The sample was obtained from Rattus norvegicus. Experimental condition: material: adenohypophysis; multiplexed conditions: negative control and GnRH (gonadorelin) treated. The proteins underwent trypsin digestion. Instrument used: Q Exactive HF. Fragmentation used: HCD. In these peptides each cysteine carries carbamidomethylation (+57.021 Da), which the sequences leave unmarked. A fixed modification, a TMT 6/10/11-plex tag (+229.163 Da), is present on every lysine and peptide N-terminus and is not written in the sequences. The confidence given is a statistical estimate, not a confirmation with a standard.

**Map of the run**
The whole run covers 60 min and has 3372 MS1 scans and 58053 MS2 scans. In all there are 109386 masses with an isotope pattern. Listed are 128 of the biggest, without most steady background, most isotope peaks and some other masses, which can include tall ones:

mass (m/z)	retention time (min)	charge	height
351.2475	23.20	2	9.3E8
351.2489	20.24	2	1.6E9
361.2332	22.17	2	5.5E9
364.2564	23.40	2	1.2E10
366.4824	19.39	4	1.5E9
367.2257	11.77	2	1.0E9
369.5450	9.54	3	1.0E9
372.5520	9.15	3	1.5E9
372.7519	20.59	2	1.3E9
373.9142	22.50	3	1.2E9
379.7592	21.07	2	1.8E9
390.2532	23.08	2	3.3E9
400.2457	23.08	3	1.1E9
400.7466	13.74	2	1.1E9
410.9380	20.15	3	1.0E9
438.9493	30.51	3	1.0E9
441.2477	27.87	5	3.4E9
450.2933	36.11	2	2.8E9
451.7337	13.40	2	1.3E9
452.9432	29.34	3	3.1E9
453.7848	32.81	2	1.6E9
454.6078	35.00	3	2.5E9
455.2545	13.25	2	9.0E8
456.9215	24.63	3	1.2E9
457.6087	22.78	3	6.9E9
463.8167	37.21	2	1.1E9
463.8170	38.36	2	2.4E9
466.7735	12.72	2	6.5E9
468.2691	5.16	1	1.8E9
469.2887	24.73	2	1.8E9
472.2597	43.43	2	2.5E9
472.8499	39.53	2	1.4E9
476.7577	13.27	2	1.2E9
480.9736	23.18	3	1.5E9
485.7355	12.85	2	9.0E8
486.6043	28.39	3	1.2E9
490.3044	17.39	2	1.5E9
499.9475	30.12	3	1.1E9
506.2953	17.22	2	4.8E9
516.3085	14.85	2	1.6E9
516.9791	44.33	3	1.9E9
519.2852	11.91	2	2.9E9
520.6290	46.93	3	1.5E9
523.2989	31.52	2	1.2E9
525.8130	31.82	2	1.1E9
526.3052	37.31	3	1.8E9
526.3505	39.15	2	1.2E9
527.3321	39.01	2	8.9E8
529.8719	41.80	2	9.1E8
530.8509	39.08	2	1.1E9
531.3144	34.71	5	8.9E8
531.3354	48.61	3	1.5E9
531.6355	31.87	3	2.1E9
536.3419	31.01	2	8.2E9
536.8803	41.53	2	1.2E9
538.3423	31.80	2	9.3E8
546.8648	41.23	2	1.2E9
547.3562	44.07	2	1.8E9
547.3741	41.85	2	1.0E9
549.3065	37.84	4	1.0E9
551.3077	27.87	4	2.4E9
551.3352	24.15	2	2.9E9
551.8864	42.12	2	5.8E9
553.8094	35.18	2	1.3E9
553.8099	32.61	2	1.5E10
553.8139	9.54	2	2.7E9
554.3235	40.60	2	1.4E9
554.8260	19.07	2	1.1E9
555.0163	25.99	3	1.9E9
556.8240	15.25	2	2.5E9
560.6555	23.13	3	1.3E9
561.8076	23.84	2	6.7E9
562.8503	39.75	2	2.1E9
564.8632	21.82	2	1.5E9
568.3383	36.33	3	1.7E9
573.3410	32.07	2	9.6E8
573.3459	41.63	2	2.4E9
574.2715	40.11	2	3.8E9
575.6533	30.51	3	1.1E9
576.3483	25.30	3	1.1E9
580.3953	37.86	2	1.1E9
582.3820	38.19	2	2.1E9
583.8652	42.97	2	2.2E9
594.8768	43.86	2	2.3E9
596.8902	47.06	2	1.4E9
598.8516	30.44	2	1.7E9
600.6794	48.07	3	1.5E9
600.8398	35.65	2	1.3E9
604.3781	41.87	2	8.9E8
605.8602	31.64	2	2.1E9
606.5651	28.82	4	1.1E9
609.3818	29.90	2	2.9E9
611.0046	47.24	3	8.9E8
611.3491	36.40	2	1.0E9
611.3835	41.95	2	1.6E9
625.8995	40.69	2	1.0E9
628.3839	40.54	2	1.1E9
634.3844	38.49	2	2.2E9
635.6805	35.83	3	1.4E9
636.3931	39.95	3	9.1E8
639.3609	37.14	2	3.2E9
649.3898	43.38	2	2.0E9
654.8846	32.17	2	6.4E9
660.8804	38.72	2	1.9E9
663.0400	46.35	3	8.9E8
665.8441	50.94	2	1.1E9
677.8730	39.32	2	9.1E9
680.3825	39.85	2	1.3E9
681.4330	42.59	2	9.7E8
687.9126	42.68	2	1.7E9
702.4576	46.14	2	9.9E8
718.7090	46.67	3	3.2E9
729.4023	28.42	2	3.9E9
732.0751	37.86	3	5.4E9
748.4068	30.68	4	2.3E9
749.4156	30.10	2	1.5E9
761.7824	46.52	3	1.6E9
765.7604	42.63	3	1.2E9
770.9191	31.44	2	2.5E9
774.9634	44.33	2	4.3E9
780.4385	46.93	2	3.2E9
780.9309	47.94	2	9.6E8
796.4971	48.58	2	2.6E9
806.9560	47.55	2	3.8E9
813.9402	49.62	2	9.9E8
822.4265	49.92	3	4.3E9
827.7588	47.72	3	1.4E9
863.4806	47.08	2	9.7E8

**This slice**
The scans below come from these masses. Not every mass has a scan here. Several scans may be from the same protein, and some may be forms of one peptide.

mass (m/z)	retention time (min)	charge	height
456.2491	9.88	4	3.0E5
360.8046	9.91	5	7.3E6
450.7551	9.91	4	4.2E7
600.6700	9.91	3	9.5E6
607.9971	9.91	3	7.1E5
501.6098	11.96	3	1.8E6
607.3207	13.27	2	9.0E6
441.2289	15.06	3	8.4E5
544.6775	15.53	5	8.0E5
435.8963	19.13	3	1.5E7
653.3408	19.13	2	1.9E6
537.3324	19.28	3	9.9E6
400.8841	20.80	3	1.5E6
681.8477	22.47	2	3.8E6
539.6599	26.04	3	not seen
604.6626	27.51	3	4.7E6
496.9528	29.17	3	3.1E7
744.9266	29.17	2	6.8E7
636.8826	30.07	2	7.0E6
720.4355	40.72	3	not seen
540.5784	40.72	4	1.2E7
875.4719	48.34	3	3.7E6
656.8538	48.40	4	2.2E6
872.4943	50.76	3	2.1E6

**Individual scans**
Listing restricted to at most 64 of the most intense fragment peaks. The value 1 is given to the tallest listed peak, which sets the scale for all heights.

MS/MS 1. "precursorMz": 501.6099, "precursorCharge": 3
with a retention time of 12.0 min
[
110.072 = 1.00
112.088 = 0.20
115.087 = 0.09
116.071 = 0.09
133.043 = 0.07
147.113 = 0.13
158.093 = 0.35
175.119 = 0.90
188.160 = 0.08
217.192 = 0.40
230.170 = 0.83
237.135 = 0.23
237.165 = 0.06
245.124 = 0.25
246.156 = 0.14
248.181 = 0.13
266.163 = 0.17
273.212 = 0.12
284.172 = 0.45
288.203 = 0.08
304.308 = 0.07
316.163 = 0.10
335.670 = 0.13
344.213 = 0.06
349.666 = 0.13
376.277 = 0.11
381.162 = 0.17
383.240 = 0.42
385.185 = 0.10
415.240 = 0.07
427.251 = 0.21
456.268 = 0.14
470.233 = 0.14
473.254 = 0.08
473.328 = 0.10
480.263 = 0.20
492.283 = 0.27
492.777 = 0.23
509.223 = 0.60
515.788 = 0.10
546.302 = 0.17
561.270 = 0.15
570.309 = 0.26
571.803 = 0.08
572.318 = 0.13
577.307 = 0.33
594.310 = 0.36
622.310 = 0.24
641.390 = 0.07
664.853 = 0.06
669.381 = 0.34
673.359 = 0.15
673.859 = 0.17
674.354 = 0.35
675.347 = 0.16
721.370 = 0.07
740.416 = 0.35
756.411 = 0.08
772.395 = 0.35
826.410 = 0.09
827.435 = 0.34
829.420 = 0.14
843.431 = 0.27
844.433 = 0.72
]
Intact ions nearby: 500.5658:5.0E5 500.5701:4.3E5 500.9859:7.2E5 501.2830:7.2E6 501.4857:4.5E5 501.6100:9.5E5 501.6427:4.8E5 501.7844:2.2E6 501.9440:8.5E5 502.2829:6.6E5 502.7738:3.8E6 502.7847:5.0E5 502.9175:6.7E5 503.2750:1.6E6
Best match: GGEVTRPSEVSR
Confidence: secure, 99%
Source protein: Sorting nexin-15 (Snx15, Q4V896)
Peak identities:
- immonium R-NH3, 112.088
- y1-NH3, 158.093
- y1, 175.119
- tag ion, 230.170
- y2-NH3, 245.124
- b2, 344.213
- b6²⁺, 415.240
- b3, 473.254
- y9²⁺, 515.788
- b9²⁺, 571.803
- b4, 572.318
- b11²⁺, 664.853
- y6, 674.354

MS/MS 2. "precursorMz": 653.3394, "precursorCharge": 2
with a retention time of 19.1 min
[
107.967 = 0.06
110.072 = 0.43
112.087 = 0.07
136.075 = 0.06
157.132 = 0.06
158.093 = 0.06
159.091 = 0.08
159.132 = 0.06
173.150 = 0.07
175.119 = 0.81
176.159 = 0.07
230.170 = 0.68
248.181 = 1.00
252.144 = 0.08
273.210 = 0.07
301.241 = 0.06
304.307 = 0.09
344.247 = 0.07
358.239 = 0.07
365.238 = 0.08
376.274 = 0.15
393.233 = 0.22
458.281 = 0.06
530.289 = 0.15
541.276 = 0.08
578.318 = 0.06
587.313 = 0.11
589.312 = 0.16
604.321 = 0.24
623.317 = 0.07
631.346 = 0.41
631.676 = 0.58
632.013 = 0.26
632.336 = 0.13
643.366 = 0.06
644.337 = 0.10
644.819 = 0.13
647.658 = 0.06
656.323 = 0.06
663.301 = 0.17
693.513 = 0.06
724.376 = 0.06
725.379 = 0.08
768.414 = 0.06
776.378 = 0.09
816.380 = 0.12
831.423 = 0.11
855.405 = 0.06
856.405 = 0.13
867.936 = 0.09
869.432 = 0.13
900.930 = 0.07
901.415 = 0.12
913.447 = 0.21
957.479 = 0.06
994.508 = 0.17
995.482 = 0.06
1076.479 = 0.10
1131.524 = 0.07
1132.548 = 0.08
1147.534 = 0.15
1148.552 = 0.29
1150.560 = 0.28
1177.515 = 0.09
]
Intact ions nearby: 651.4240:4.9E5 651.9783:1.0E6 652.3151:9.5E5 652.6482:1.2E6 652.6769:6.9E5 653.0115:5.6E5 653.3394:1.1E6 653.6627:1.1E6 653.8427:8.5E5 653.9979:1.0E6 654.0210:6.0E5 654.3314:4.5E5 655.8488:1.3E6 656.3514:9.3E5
Best match: YHLGMYHR
Confidence: secure, 99%
Source protein: 2-oxoglutarate dehydrogenase complex component E1 (Ogdh, Q5XI78)
Peak identities:
- immonium H, 110.072
- immonium R-NH3, 112.087
- immonium Y, 136.075
- y1-NH3, 158.093
- y1, 175.119
- tag ion, 230.170
- a1, 365.238
- b1, 393.233
- b2, 530.289
- b3, 643.366
- precursor-H2O²⁺, 644.337
- precursor-NH3²⁺, 644.819
- y5, 663.301
- y6, 776.378
- b5, 831.423
- y7, 913.447
- b6, 994.508

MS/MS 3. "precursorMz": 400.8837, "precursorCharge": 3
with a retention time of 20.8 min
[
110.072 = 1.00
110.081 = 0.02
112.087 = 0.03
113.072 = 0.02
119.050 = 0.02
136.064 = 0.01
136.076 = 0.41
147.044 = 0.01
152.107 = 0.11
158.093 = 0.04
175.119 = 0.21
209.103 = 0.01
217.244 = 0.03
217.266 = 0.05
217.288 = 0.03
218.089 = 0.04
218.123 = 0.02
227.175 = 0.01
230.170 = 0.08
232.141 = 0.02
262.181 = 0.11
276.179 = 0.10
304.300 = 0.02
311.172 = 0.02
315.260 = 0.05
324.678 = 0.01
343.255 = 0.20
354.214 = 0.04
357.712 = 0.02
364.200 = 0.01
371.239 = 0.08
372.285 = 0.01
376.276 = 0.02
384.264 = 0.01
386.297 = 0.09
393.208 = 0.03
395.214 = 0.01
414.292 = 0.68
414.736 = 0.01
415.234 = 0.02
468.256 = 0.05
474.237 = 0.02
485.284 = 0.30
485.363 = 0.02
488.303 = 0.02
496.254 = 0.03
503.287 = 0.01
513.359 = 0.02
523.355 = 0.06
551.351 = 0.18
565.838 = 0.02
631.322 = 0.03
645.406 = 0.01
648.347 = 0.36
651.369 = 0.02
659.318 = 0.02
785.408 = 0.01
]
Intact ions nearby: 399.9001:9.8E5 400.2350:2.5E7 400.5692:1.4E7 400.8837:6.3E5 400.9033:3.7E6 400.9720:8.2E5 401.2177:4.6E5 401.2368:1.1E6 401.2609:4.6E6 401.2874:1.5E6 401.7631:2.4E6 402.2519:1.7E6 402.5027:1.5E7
Best match: unknown

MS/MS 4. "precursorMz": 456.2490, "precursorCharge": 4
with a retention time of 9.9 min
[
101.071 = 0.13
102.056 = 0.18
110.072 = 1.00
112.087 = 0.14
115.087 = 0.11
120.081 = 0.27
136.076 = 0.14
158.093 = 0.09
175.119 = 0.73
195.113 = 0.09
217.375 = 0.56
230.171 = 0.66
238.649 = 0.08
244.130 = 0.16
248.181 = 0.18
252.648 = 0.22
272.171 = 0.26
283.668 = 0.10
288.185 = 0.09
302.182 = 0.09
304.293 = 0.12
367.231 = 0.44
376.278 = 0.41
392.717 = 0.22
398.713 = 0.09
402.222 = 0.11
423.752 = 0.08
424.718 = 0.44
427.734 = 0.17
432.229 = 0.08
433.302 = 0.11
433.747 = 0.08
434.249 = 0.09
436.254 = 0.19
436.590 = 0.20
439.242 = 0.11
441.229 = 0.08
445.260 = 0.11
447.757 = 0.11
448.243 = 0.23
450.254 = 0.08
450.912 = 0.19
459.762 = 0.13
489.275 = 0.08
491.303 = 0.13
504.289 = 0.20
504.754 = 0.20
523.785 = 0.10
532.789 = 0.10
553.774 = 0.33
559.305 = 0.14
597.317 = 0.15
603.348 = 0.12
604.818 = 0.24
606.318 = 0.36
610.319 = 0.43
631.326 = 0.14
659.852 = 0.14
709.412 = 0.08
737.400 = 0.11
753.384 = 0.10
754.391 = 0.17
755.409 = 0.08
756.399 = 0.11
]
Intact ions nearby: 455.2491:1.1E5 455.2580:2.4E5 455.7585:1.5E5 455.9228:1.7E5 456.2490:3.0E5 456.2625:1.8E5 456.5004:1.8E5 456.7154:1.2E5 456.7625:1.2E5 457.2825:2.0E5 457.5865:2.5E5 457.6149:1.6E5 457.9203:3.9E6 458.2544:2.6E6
Best match: HHVLHDQNVDK, carrying a sodium ion in place of a proton (+21.982 Da) at an undetermined site
Confidence: probable, 90%
Source protein: 2-oxoglutarate dehydrogenase complex component E1 (Ogdh, Q5XI78)
Peak identities:
- immonium Q, 101.071
- immonium H, 110.072
- tag ion, 230.171
- b2²⁺, 252.648
- b3²⁺, 302.182
- b1, 367.231
- y1, 376.278
- y5²⁺, 427.734
- b2, 504.289
- y7²⁺, 553.774
- y8²⁺, 610.319
- y9²⁺, 659.852

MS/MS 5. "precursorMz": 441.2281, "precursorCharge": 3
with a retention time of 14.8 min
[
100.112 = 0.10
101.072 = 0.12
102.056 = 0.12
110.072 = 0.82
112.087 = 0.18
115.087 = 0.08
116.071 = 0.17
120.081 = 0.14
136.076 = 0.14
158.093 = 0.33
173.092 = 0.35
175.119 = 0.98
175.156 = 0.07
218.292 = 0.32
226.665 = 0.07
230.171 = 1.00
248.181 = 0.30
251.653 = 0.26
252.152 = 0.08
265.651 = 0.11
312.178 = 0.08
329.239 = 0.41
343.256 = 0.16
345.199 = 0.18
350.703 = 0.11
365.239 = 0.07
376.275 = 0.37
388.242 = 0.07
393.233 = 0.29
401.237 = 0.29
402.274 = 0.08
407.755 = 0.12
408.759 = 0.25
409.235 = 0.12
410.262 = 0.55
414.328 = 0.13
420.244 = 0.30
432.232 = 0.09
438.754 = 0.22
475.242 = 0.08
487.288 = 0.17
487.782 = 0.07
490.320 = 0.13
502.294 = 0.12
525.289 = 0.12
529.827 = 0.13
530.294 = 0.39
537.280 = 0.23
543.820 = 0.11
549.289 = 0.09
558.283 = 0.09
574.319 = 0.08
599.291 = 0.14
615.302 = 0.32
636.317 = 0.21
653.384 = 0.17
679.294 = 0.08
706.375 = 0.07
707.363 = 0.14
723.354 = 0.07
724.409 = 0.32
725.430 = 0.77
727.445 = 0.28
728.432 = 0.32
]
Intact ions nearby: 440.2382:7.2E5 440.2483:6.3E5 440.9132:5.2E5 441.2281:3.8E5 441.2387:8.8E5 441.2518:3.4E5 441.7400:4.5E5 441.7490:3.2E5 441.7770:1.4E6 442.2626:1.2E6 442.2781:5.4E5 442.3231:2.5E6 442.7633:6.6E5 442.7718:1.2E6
Against scan 2, this peptide measures about 16.00 Da heavier. The peaks in common include scan 2's b1, b2 and y1. Moved by the same mass: scan 2's y5 to 679.294.
Best match: YHLGM[Oxidation]YHR
Confidence: secure, 99%
Source protein: 2-oxoglutarate dehydrogenase complex component E1 (Ogdh, Q5XI78)
Peak identities:
- immonium H, 110.072
- immonium R-NH3, 112.087
- immonium Y, 136.076
- y1-NH3, 158.093
- y1, 175.119
- tag ion, 230.171
- b2²⁺, 265.651
- y2, 312.178
- b4²⁺, 350.703
- a1, 365.239
- b1, 393.233
- y3, 475.242
- a2, 502.294
- b2, 530.294
- y4-CH4SO, 558.283
- y5-CH4SO, 615.302
- y5, 679.294

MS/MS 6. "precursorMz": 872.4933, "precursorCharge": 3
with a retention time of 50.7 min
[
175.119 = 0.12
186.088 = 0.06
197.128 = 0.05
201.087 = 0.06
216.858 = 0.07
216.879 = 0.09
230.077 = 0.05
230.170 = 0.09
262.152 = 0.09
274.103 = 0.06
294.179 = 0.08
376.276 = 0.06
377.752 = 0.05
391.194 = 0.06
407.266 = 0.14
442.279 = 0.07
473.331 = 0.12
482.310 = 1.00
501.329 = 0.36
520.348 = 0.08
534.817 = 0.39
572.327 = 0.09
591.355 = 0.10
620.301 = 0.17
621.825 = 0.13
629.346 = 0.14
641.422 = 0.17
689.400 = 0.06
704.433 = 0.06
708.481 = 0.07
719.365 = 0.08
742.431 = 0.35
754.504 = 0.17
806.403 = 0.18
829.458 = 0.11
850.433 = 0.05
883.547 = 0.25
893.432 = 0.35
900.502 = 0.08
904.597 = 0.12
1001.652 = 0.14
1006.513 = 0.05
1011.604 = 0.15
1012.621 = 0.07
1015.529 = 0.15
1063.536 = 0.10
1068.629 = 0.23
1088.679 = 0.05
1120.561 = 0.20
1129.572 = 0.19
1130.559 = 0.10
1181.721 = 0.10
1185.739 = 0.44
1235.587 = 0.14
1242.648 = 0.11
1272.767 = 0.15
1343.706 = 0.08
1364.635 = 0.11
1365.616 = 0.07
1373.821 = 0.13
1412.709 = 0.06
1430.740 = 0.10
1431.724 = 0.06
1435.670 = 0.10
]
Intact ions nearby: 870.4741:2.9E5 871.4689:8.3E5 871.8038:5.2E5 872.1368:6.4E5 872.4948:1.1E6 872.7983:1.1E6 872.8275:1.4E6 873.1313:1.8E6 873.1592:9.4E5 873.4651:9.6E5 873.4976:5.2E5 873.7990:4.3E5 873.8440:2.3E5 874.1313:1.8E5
Best match: DNLGISADNLTSPSPPVLIPPLR
Confidence: secure, 99%
Source protein: Ral GTPase-activating protein subunit alpha-1 (Ralgapa1, O55007)
Peak identities:
- y1, 175.119
- internal PV, 197.128
- internal DN, 230.077
- tag ion, 230.170
- internal SAD, 274.103
- internal PPV, 294.179
- internal PPVL, 407.266
- y4, 482.310
- y9²⁺, 501.329
- internal PPVLI, 520.348
- b3, 572.327
- internal PSPPVL, 591.355
- b4, 629.346
- y6, 708.481
- b5, 742.431
- b6, 829.458
- b7, 900.502
- y8, 904.597
- y9, 1001.652
- b8, 1015.529
- y10, 1088.679
- b9, 1129.572
- y11, 1185.739
- b10, 1242.648
- y12, 1272.767
- b11, 1343.706
- y13, 1373.821
- b12-H2O, 1412.709
- b12, 1430.740
Probably mixed in: ILANLEQGLAEDGGLSSVTQESR, charge 3, m/z 872.80; its peaks: y2 262.152, y3 391.194, y5 620.301, b4 641.422, y6 719.365, b5 754.504, y7 806.403, b6 883.547, y8 893.432, y9 1006.513, b7 1011.604, y10 1063.536, b8 1068.629, y11 1120.561, y12 1235.587, y13 1364.635, y14 1435.670

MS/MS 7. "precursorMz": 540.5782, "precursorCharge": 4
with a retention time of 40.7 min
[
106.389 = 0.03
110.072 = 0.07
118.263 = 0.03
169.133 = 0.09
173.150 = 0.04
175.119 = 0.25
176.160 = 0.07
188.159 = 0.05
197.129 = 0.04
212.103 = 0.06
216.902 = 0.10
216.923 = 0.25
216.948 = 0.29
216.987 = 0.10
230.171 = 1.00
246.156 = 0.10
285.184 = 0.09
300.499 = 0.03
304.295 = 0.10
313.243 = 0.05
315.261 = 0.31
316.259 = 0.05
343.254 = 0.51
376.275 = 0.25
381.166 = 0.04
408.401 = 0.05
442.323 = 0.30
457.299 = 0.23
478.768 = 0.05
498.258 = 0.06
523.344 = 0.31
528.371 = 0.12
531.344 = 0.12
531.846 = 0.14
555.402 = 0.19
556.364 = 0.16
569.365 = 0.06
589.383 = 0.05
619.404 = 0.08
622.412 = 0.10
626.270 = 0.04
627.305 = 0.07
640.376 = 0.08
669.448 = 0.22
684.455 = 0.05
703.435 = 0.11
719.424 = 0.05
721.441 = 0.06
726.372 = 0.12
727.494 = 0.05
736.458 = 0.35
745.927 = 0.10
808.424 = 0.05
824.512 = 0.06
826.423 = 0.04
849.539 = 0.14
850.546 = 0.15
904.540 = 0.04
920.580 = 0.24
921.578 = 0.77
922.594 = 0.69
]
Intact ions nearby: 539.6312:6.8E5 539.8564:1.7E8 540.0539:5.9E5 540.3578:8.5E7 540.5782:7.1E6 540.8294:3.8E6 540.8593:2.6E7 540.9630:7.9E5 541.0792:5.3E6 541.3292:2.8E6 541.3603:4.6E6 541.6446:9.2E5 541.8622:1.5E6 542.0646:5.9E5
Best match: IVLNPNKPVVEWHR
Confidence: secure, 99%
Source protein: ADP-dependent glucokinase (Adpgk, G3V784)
Peak identities:
- immonium H, 110.072
- y1, 175.119
- tag ion, 230.171
- a1, 315.261
- b1, 343.254
- b2, 442.323
- y3, 498.258
- b3, 555.402
- internal PNK, 569.365
- b7²⁺, 619.404
- y4, 627.305
- y8²⁺, 640.376
- b4, 669.448
- y5, 726.372
- y10²⁺, 745.927

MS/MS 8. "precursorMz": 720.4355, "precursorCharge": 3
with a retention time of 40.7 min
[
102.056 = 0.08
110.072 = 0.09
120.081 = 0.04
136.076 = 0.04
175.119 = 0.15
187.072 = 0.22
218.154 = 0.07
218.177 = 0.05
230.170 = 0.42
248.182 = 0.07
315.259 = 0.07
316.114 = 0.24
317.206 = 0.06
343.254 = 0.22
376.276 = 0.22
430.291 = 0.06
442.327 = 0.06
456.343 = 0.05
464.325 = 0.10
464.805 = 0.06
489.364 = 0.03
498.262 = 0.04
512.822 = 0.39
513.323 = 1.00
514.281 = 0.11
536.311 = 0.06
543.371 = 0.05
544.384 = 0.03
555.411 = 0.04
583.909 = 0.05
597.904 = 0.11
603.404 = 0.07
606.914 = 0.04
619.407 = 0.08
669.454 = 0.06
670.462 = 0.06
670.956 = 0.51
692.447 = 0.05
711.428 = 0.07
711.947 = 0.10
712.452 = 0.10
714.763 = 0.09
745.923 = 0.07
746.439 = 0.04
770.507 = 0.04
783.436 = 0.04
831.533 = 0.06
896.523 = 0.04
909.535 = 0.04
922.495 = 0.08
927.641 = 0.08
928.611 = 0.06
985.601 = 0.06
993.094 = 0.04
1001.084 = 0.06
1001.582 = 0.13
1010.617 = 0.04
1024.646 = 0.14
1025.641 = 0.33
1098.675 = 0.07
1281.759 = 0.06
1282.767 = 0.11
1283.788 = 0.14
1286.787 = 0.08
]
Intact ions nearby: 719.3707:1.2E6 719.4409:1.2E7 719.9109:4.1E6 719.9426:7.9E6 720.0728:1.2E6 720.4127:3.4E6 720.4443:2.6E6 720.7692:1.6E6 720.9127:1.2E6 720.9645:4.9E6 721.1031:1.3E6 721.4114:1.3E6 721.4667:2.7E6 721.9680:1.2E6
Same neutral mass as scan 7, in a different charge state and at about the same time. The peaks in common include scan 7's b1, b2, b3, b4, b7²⁺, y1, y3 and y10²⁺.
Best match: IVLNPNKPVVEWHR
Confidence: secure, 99%
Source protein: ADP-dependent glucokinase (Adpgk, G3V784)
Peak identities:
- immonium E, 102.056
- immonium H, 110.072
- y1, 175.119
- tag ion, 230.170
- a1, 315.259
- b1, 343.254
- b2, 442.327
- y3, 498.262
- b3, 555.411
- b7²⁺, 619.407
- b4, 669.454
- precursor-NH3³⁺, 714.763
- y10²⁺, 745.923
- b11²⁺, 831.533
- y7, 922.495
- b13²⁺, 993.094

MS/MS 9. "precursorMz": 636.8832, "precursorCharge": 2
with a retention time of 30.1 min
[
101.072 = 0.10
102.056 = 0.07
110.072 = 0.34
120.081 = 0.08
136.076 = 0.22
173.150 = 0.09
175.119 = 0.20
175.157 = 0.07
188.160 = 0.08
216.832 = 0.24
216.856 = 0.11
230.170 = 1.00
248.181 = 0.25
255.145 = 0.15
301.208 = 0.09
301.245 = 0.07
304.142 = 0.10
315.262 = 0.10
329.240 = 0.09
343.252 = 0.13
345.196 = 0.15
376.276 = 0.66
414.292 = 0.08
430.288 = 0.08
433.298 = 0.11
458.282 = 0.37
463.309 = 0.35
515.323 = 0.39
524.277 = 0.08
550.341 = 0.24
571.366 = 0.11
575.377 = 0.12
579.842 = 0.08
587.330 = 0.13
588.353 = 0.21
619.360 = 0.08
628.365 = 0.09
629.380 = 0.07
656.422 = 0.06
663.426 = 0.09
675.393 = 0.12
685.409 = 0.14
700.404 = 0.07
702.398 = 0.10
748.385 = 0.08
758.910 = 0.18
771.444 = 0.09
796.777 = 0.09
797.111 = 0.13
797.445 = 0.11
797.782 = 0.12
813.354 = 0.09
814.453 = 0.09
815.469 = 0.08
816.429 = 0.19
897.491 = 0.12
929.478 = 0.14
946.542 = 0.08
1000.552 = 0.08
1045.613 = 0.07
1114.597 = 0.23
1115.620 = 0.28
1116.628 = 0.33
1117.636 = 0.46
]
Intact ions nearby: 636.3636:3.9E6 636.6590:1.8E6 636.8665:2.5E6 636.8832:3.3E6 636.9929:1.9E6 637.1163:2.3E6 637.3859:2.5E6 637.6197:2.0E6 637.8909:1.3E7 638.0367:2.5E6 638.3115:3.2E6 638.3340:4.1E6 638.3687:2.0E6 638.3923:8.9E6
Best match: DIINPDK
Confidence: probable, 95%
Source protein: DNA methyltransferase 1-associated protein 1 (Dmap1, F7FQE3)
Peak identities:
- tag ion, 230.170
- b1, 345.196
- y1, 376.276
- a2, 430.288
- b2, 458.282
- b3, 571.366
- y3, 588.353
- precursor-NH3²⁺, 628.365
- b4, 685.409
- y4, 702.398
- b6, 897.491

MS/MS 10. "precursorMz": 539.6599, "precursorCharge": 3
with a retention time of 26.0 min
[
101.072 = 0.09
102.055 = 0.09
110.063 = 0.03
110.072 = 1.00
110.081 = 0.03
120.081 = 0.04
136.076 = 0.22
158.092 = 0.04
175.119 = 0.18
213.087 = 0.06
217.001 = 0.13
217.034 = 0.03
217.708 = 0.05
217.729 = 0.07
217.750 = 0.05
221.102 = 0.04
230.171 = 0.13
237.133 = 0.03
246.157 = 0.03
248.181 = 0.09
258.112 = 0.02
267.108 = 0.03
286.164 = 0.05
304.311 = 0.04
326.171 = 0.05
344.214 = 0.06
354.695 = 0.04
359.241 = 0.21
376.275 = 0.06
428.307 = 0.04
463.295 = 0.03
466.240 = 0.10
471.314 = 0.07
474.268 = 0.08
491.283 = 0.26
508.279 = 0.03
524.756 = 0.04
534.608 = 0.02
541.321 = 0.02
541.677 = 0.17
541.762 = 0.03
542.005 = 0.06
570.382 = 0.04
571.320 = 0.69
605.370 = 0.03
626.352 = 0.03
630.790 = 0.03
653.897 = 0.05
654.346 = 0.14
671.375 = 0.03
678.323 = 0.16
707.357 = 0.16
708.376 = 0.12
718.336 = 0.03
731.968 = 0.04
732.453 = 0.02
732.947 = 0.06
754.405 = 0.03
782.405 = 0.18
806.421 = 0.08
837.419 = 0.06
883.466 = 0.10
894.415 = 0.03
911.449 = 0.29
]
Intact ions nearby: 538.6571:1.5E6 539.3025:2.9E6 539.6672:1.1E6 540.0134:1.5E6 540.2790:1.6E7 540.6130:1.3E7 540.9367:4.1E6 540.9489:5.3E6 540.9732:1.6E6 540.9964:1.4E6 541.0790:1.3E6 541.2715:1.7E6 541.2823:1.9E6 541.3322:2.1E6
Best match: no confident match

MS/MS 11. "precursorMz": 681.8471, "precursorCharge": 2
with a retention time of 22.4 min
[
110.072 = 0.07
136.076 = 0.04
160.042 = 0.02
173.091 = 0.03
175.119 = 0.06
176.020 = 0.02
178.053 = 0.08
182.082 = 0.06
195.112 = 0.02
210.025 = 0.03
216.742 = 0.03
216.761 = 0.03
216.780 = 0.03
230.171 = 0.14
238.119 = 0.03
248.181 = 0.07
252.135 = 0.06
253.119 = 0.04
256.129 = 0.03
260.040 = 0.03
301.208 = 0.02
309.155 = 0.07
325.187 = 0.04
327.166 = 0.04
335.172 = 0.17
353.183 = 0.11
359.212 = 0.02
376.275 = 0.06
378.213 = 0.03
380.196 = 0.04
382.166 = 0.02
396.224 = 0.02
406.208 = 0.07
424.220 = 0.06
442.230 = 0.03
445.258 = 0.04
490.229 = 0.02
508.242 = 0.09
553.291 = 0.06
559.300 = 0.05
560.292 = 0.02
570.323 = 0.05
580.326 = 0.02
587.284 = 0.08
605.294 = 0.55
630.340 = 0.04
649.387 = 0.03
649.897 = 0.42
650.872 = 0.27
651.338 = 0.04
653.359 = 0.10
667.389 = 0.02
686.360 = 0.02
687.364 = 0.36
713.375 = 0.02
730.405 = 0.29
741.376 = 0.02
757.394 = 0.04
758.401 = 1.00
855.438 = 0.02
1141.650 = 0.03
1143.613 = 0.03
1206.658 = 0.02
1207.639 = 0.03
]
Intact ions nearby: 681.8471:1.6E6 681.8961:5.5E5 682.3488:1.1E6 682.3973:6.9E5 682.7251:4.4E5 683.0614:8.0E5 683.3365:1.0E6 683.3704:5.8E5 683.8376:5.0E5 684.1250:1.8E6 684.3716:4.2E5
Best match: NTNAGAPPGTAY
Confidence: secure, 99%
Source protein: 2-oxoglutarate dehydrogenase complex component E1 (Ogdh, Q5XI78)
Peak identities:
- immonium Y, 136.076
- internal TA, 173.091
- y1, 182.082
- internal PP, 195.112
- tag ion, 230.171
- internal PGT-H2O, 238.119
- internal PPG, 252.135
- y2, 253.119
- internal PGT, 256.129
- internal PGTA, 327.166
- internal PPGT, 353.183
- internal PPGTA, 424.220
- b2, 445.258
- y5-H2O, 490.229
- y5, 508.242
- b3, 559.300
- y6-H2O, 587.284
- y6, 605.294
- b4, 630.340
- b5, 687.364
- a6, 730.405
- b6-NH3, 741.376
- b6, 758.401

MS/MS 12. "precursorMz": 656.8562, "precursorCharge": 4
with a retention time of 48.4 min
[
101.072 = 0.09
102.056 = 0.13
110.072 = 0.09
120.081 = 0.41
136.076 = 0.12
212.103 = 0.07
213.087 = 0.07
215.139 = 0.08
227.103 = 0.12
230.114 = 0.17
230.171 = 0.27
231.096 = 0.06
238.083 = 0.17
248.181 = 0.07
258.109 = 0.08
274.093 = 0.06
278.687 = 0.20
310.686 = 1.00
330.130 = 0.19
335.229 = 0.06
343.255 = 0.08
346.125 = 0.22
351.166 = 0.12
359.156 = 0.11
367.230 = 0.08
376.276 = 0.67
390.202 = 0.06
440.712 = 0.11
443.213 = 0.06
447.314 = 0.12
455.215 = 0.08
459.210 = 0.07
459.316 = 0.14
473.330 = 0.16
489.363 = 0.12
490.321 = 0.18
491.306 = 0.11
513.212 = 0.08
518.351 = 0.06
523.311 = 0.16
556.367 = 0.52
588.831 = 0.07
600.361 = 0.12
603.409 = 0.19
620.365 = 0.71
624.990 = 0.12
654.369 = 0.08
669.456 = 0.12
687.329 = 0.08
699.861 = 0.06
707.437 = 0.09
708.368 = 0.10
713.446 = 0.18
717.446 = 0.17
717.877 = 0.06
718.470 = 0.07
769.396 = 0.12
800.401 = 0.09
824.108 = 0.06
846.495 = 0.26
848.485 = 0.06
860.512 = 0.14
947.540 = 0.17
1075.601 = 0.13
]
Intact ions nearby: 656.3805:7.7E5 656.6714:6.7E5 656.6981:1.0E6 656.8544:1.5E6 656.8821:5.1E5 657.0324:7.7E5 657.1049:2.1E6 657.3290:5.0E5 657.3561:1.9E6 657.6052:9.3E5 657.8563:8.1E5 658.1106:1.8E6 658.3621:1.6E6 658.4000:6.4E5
Best match: LFLNETQTQEITEDIPM[Oxidation]K
Confidence: secure, 99%
Source protein: Isoleucine--tRNA ligase, cytoplasmic (Iars1, F1LS86)
Peak identities:
- immonium Q, 101.072
- immonium E, 102.056
- immonium F, 120.081
- internal TQ-H2O, 212.103
- internal ET-H2O, 213.087
- internal IT, 215.139
- internal TQ, 230.114
- tag ion, 230.171
- internal ET, 231.096
- internal QE, 258.109
- y3-CH4SO²⁺, 278.687
- y3²⁺, 310.686
- y4-CH4SO²⁺, 335.229
- b1, 343.255
- internal TED, 346.125
- internal ETQ, 359.156
- y4²⁺, 367.230
- y1, 376.276
- internal EDIP, 455.215
- internal ITED, 459.210
- y2-CH4SO, 459.316
- b2, 490.321
- y2, 523.311
- y3-CH4SO, 556.367
- b3, 603.409
- y3, 620.365
- b4, 717.446
- b5, 846.495
- b6, 947.540
- b7, 1075.601

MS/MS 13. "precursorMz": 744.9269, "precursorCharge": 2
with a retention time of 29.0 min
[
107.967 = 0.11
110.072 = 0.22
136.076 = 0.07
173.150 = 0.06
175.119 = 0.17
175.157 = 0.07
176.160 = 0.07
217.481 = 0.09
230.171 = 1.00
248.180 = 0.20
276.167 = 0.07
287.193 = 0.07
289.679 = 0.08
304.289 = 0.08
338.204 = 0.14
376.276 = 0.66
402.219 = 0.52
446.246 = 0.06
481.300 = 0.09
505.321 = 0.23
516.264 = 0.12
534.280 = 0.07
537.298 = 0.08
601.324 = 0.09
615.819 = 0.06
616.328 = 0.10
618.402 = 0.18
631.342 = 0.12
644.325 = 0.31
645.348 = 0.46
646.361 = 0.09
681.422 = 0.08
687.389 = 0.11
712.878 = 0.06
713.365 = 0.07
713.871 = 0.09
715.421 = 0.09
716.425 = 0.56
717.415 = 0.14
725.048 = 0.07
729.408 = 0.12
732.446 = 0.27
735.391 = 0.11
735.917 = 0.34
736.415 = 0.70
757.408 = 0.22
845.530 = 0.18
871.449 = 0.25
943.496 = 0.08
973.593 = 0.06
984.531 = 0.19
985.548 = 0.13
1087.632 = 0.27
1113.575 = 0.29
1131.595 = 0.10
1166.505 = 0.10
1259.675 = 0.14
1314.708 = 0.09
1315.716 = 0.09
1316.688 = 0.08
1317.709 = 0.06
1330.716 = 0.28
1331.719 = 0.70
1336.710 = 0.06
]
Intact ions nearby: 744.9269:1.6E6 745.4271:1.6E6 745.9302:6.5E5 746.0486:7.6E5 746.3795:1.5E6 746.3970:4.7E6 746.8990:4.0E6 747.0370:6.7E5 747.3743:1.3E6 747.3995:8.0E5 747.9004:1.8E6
Best match: GDNQLNLEK
Confidence: secure, 99%
Source protein: Isoleucine--tRNA ligase, cytoplasmic (Iars1, F1LS86)
Peak identities:
- tag ion, 230.171
- b1, 287.193
- y1, 376.276
- b2, 402.219
- y2, 505.321
- b3, 516.264
- a4, 616.328
- y3, 618.402
- b4, 644.325
- y4-NH3, 715.421
- a5, 729.408
- y4, 732.446
- precursor-H2O²⁺, 735.917
- precursor-NH3²⁺, 736.415
- b5, 757.408
- y5, 845.530
- b6, 871.449
- y6, 973.593
- b7, 984.531
- y7, 1087.632
- b8, 1113.575

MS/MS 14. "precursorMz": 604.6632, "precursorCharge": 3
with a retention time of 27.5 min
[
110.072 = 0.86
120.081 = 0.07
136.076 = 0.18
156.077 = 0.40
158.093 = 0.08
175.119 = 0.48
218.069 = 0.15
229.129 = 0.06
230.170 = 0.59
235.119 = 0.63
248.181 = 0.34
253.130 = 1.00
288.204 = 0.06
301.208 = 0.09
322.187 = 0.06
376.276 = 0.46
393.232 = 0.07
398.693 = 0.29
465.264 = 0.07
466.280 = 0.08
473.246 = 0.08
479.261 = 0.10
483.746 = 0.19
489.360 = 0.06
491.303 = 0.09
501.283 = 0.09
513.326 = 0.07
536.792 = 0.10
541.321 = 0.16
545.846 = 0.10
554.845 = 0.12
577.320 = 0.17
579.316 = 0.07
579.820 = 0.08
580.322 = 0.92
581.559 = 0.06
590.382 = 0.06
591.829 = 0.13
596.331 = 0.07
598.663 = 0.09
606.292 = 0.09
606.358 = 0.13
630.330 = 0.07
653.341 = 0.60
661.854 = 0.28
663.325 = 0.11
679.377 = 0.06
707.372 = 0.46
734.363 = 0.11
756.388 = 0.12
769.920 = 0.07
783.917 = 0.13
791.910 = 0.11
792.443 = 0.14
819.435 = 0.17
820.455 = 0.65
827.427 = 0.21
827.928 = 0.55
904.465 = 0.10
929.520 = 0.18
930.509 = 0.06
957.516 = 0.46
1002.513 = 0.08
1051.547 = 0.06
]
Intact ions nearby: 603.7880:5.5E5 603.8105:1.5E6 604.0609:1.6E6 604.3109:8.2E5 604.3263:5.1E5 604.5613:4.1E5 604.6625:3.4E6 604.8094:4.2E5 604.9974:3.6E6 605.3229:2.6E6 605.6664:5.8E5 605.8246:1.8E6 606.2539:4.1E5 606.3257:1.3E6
Best match: AAEEGKDYPFAR
Confidence: secure, 99%
Source protein: DNA methyltransferase 1-associated protein 1 (Dmap1, F7FQE3)
Peak identities:
- immonium F, 120.081
- immonium Y, 136.076
- y1-NH3, 158.093
- y1, 175.119
- y2-NH3, 229.129
- tag ion, 230.170
- b1, 301.208
- y4-NH3, 473.246
- b3, 501.283
- b7²⁺, 580.322
- y8²⁺, 591.829
- precursor-H2O³⁺, 598.663
- b4, 630.330
- y5, 653.341
- b8²⁺, 661.854
- y11²⁺, 756.388
- b10²⁺, 783.917
- b11²⁺, 819.435

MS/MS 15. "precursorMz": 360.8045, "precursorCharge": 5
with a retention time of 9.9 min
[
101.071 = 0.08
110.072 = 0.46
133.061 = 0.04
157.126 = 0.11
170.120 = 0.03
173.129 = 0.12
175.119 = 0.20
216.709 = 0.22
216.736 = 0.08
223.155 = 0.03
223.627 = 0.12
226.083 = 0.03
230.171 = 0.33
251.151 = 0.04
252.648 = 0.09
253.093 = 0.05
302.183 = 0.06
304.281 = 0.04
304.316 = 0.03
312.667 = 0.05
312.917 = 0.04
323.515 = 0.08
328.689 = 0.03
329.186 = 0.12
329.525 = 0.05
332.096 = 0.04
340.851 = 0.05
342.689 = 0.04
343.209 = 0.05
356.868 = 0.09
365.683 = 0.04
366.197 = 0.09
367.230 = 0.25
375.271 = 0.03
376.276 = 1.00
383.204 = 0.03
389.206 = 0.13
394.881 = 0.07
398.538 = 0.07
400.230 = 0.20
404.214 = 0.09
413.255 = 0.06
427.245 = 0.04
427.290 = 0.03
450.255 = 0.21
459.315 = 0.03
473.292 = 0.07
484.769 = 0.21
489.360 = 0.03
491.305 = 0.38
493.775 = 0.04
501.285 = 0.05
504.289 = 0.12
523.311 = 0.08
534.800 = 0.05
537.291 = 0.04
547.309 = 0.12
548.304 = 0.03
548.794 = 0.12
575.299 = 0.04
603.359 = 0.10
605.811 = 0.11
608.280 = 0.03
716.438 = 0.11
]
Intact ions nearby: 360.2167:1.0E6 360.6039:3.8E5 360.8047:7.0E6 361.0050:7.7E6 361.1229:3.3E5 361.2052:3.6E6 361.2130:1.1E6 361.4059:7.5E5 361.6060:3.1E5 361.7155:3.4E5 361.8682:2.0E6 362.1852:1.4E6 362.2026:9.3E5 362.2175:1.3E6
Compared with scan 4, the neutral mass is about 21.98 Da lighter. Shared peaks include that scan's b1, b2, b2²⁺, b3²⁺ and y1.
Best match: HHVLHDQNVDK
Confidence: secure, 99%
Source protein: 2-oxoglutarate dehydrogenase complex component E1 (Ogdh, Q5XI78)
Peak identities:
- immonium Q, 101.071
- immonium H, 110.072
- internal LH-CO, 223.155
- tag ion, 230.171
- internal LH, 251.151
- b2²⁺, 252.648
- internal HD, 253.093
- b3²⁺, 302.183
- b6³⁺, 323.515
- b7³⁺, 366.197
- b1, 367.230
- y1, 376.276
- b8³⁺, 404.214
- b5²⁺, 427.245
- y2-H2O, 473.292
- b6²⁺, 484.769
- y2, 491.305
- b2, 504.289
- b7²⁺, 548.794
- b3, 603.359
- b8²⁺, 605.811
- b4, 716.438

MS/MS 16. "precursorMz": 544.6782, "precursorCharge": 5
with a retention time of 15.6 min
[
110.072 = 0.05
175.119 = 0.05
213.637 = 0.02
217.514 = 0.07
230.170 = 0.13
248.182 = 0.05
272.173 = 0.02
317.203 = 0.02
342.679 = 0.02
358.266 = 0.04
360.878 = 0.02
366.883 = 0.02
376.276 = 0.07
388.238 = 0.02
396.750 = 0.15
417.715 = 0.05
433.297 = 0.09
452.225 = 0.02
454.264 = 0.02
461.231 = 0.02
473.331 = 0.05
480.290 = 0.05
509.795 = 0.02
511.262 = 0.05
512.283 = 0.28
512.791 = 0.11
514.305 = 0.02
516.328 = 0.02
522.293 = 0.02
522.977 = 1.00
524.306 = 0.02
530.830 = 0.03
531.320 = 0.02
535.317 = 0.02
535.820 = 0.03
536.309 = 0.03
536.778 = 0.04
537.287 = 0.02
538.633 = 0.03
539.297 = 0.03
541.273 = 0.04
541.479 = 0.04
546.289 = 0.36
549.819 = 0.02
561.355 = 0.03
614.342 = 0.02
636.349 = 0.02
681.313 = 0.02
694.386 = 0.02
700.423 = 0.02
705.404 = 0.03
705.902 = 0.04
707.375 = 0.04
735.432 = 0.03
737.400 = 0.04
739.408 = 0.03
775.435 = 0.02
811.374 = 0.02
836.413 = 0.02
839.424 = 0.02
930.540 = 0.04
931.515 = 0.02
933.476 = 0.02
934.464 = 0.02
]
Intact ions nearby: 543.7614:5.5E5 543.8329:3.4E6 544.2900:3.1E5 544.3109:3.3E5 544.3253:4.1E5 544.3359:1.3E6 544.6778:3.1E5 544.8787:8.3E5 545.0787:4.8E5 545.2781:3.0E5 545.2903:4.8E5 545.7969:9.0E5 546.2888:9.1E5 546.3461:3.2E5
Best match: SHTGEKPYVCEHEGCNK
Confidence: probable, 90%
Source protein: GLI family zinc finger 3 (Gli3, F1M9H1)
Peak identities:
- immonium H, 110.072
- tag ion, 230.170
- b1, 317.203
- y1-H2O, 358.266
- b6³⁺, 366.883
- y1, 376.276
- b2, 454.264
- precursor-NH3⁵⁺, 541.273
- b6²⁺, 549.819
- y9²⁺, 681.313
- y4, 707.375
- y11²⁺, 811.374
- y5, 836.413
- b12-H2O²⁺, 933.476

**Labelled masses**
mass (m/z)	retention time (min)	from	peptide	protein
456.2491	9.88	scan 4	HHVLHDQNVDK with a sodium ion in place of a proton (+21.982 Da); the site is not settled	Ogdh
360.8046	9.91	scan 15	HHVLHDQNVDK	Ogdh
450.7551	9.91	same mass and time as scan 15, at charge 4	HHVLHDQNVDK	Ogdh
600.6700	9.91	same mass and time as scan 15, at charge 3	HHVLHDQNVDK	Ogdh
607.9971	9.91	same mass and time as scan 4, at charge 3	HHVLHDQNVDK with a sodium ion in place of a proton (+21.982 Da) (unlocalised)	Ogdh
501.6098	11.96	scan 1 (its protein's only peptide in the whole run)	GGEVTRPSEVSR	Snx15 (rests on one peptide)
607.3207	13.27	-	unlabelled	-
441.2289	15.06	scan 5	YHLGM[Oxidation]YHR	Ogdh
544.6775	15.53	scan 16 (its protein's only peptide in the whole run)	SHTGEKPYVCEHEGCNK	Gli3 (rests on one peptide)
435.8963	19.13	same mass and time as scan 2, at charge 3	YHLGMYHR	Ogdh
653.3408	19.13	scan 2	YHLGMYHR	Ogdh
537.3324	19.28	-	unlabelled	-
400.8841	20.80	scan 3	unlabelled	-
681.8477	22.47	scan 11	NTNAGAPPGTAY	Ogdh
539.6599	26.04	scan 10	unlabelled	-
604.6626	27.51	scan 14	AAEEGKDYPFAR	Dmap1
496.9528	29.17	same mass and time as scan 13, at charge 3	GDNQLNLEK	Iars1
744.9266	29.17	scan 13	GDNQLNLEK	Iars1
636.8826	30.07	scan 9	DIINPDK	Dmap1
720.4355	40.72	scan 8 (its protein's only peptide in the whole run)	IVLNPNKPVVEWHR	Adpgk (rests on one peptide)
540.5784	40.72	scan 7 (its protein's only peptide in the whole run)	IVLNPNKPVVEWHR	Adpgk (rests on one peptide)
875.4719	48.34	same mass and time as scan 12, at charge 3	LFLNETQTQEITEDIPM[Oxidation]K	Iars1
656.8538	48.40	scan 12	LFLNETQTQEITEDIPM[Oxidation]K	Iars1
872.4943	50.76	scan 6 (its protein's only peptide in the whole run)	DNLGISADNLTSPSPPVLIPPLR	Ralgapa1 (rests on one peptide)

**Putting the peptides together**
- Scans 2, 4, 5, 11 and 15: 3 peptides of 2-oxoglutarate dehydrogenase complex component E1 (Ogdh, Q5XI78). These scans cover residues 82-93, 349-356 and 687-697 of its 1023 residues.
- Scans 9 and 14: 2 peptides of DNA methyltransferase 1-associated protein 1 (Dmap1, F7FQE3). These scans cover residues 29-35 and 117-128 of its 468 residues.
- Scans 12 and 13: 2 peptides of Isoleucine--tRNA ligase, cytoplasmic (Iars1, F1LS86). These scans cover residues 1105-1113 and 1227-1244 of its 1262 residues.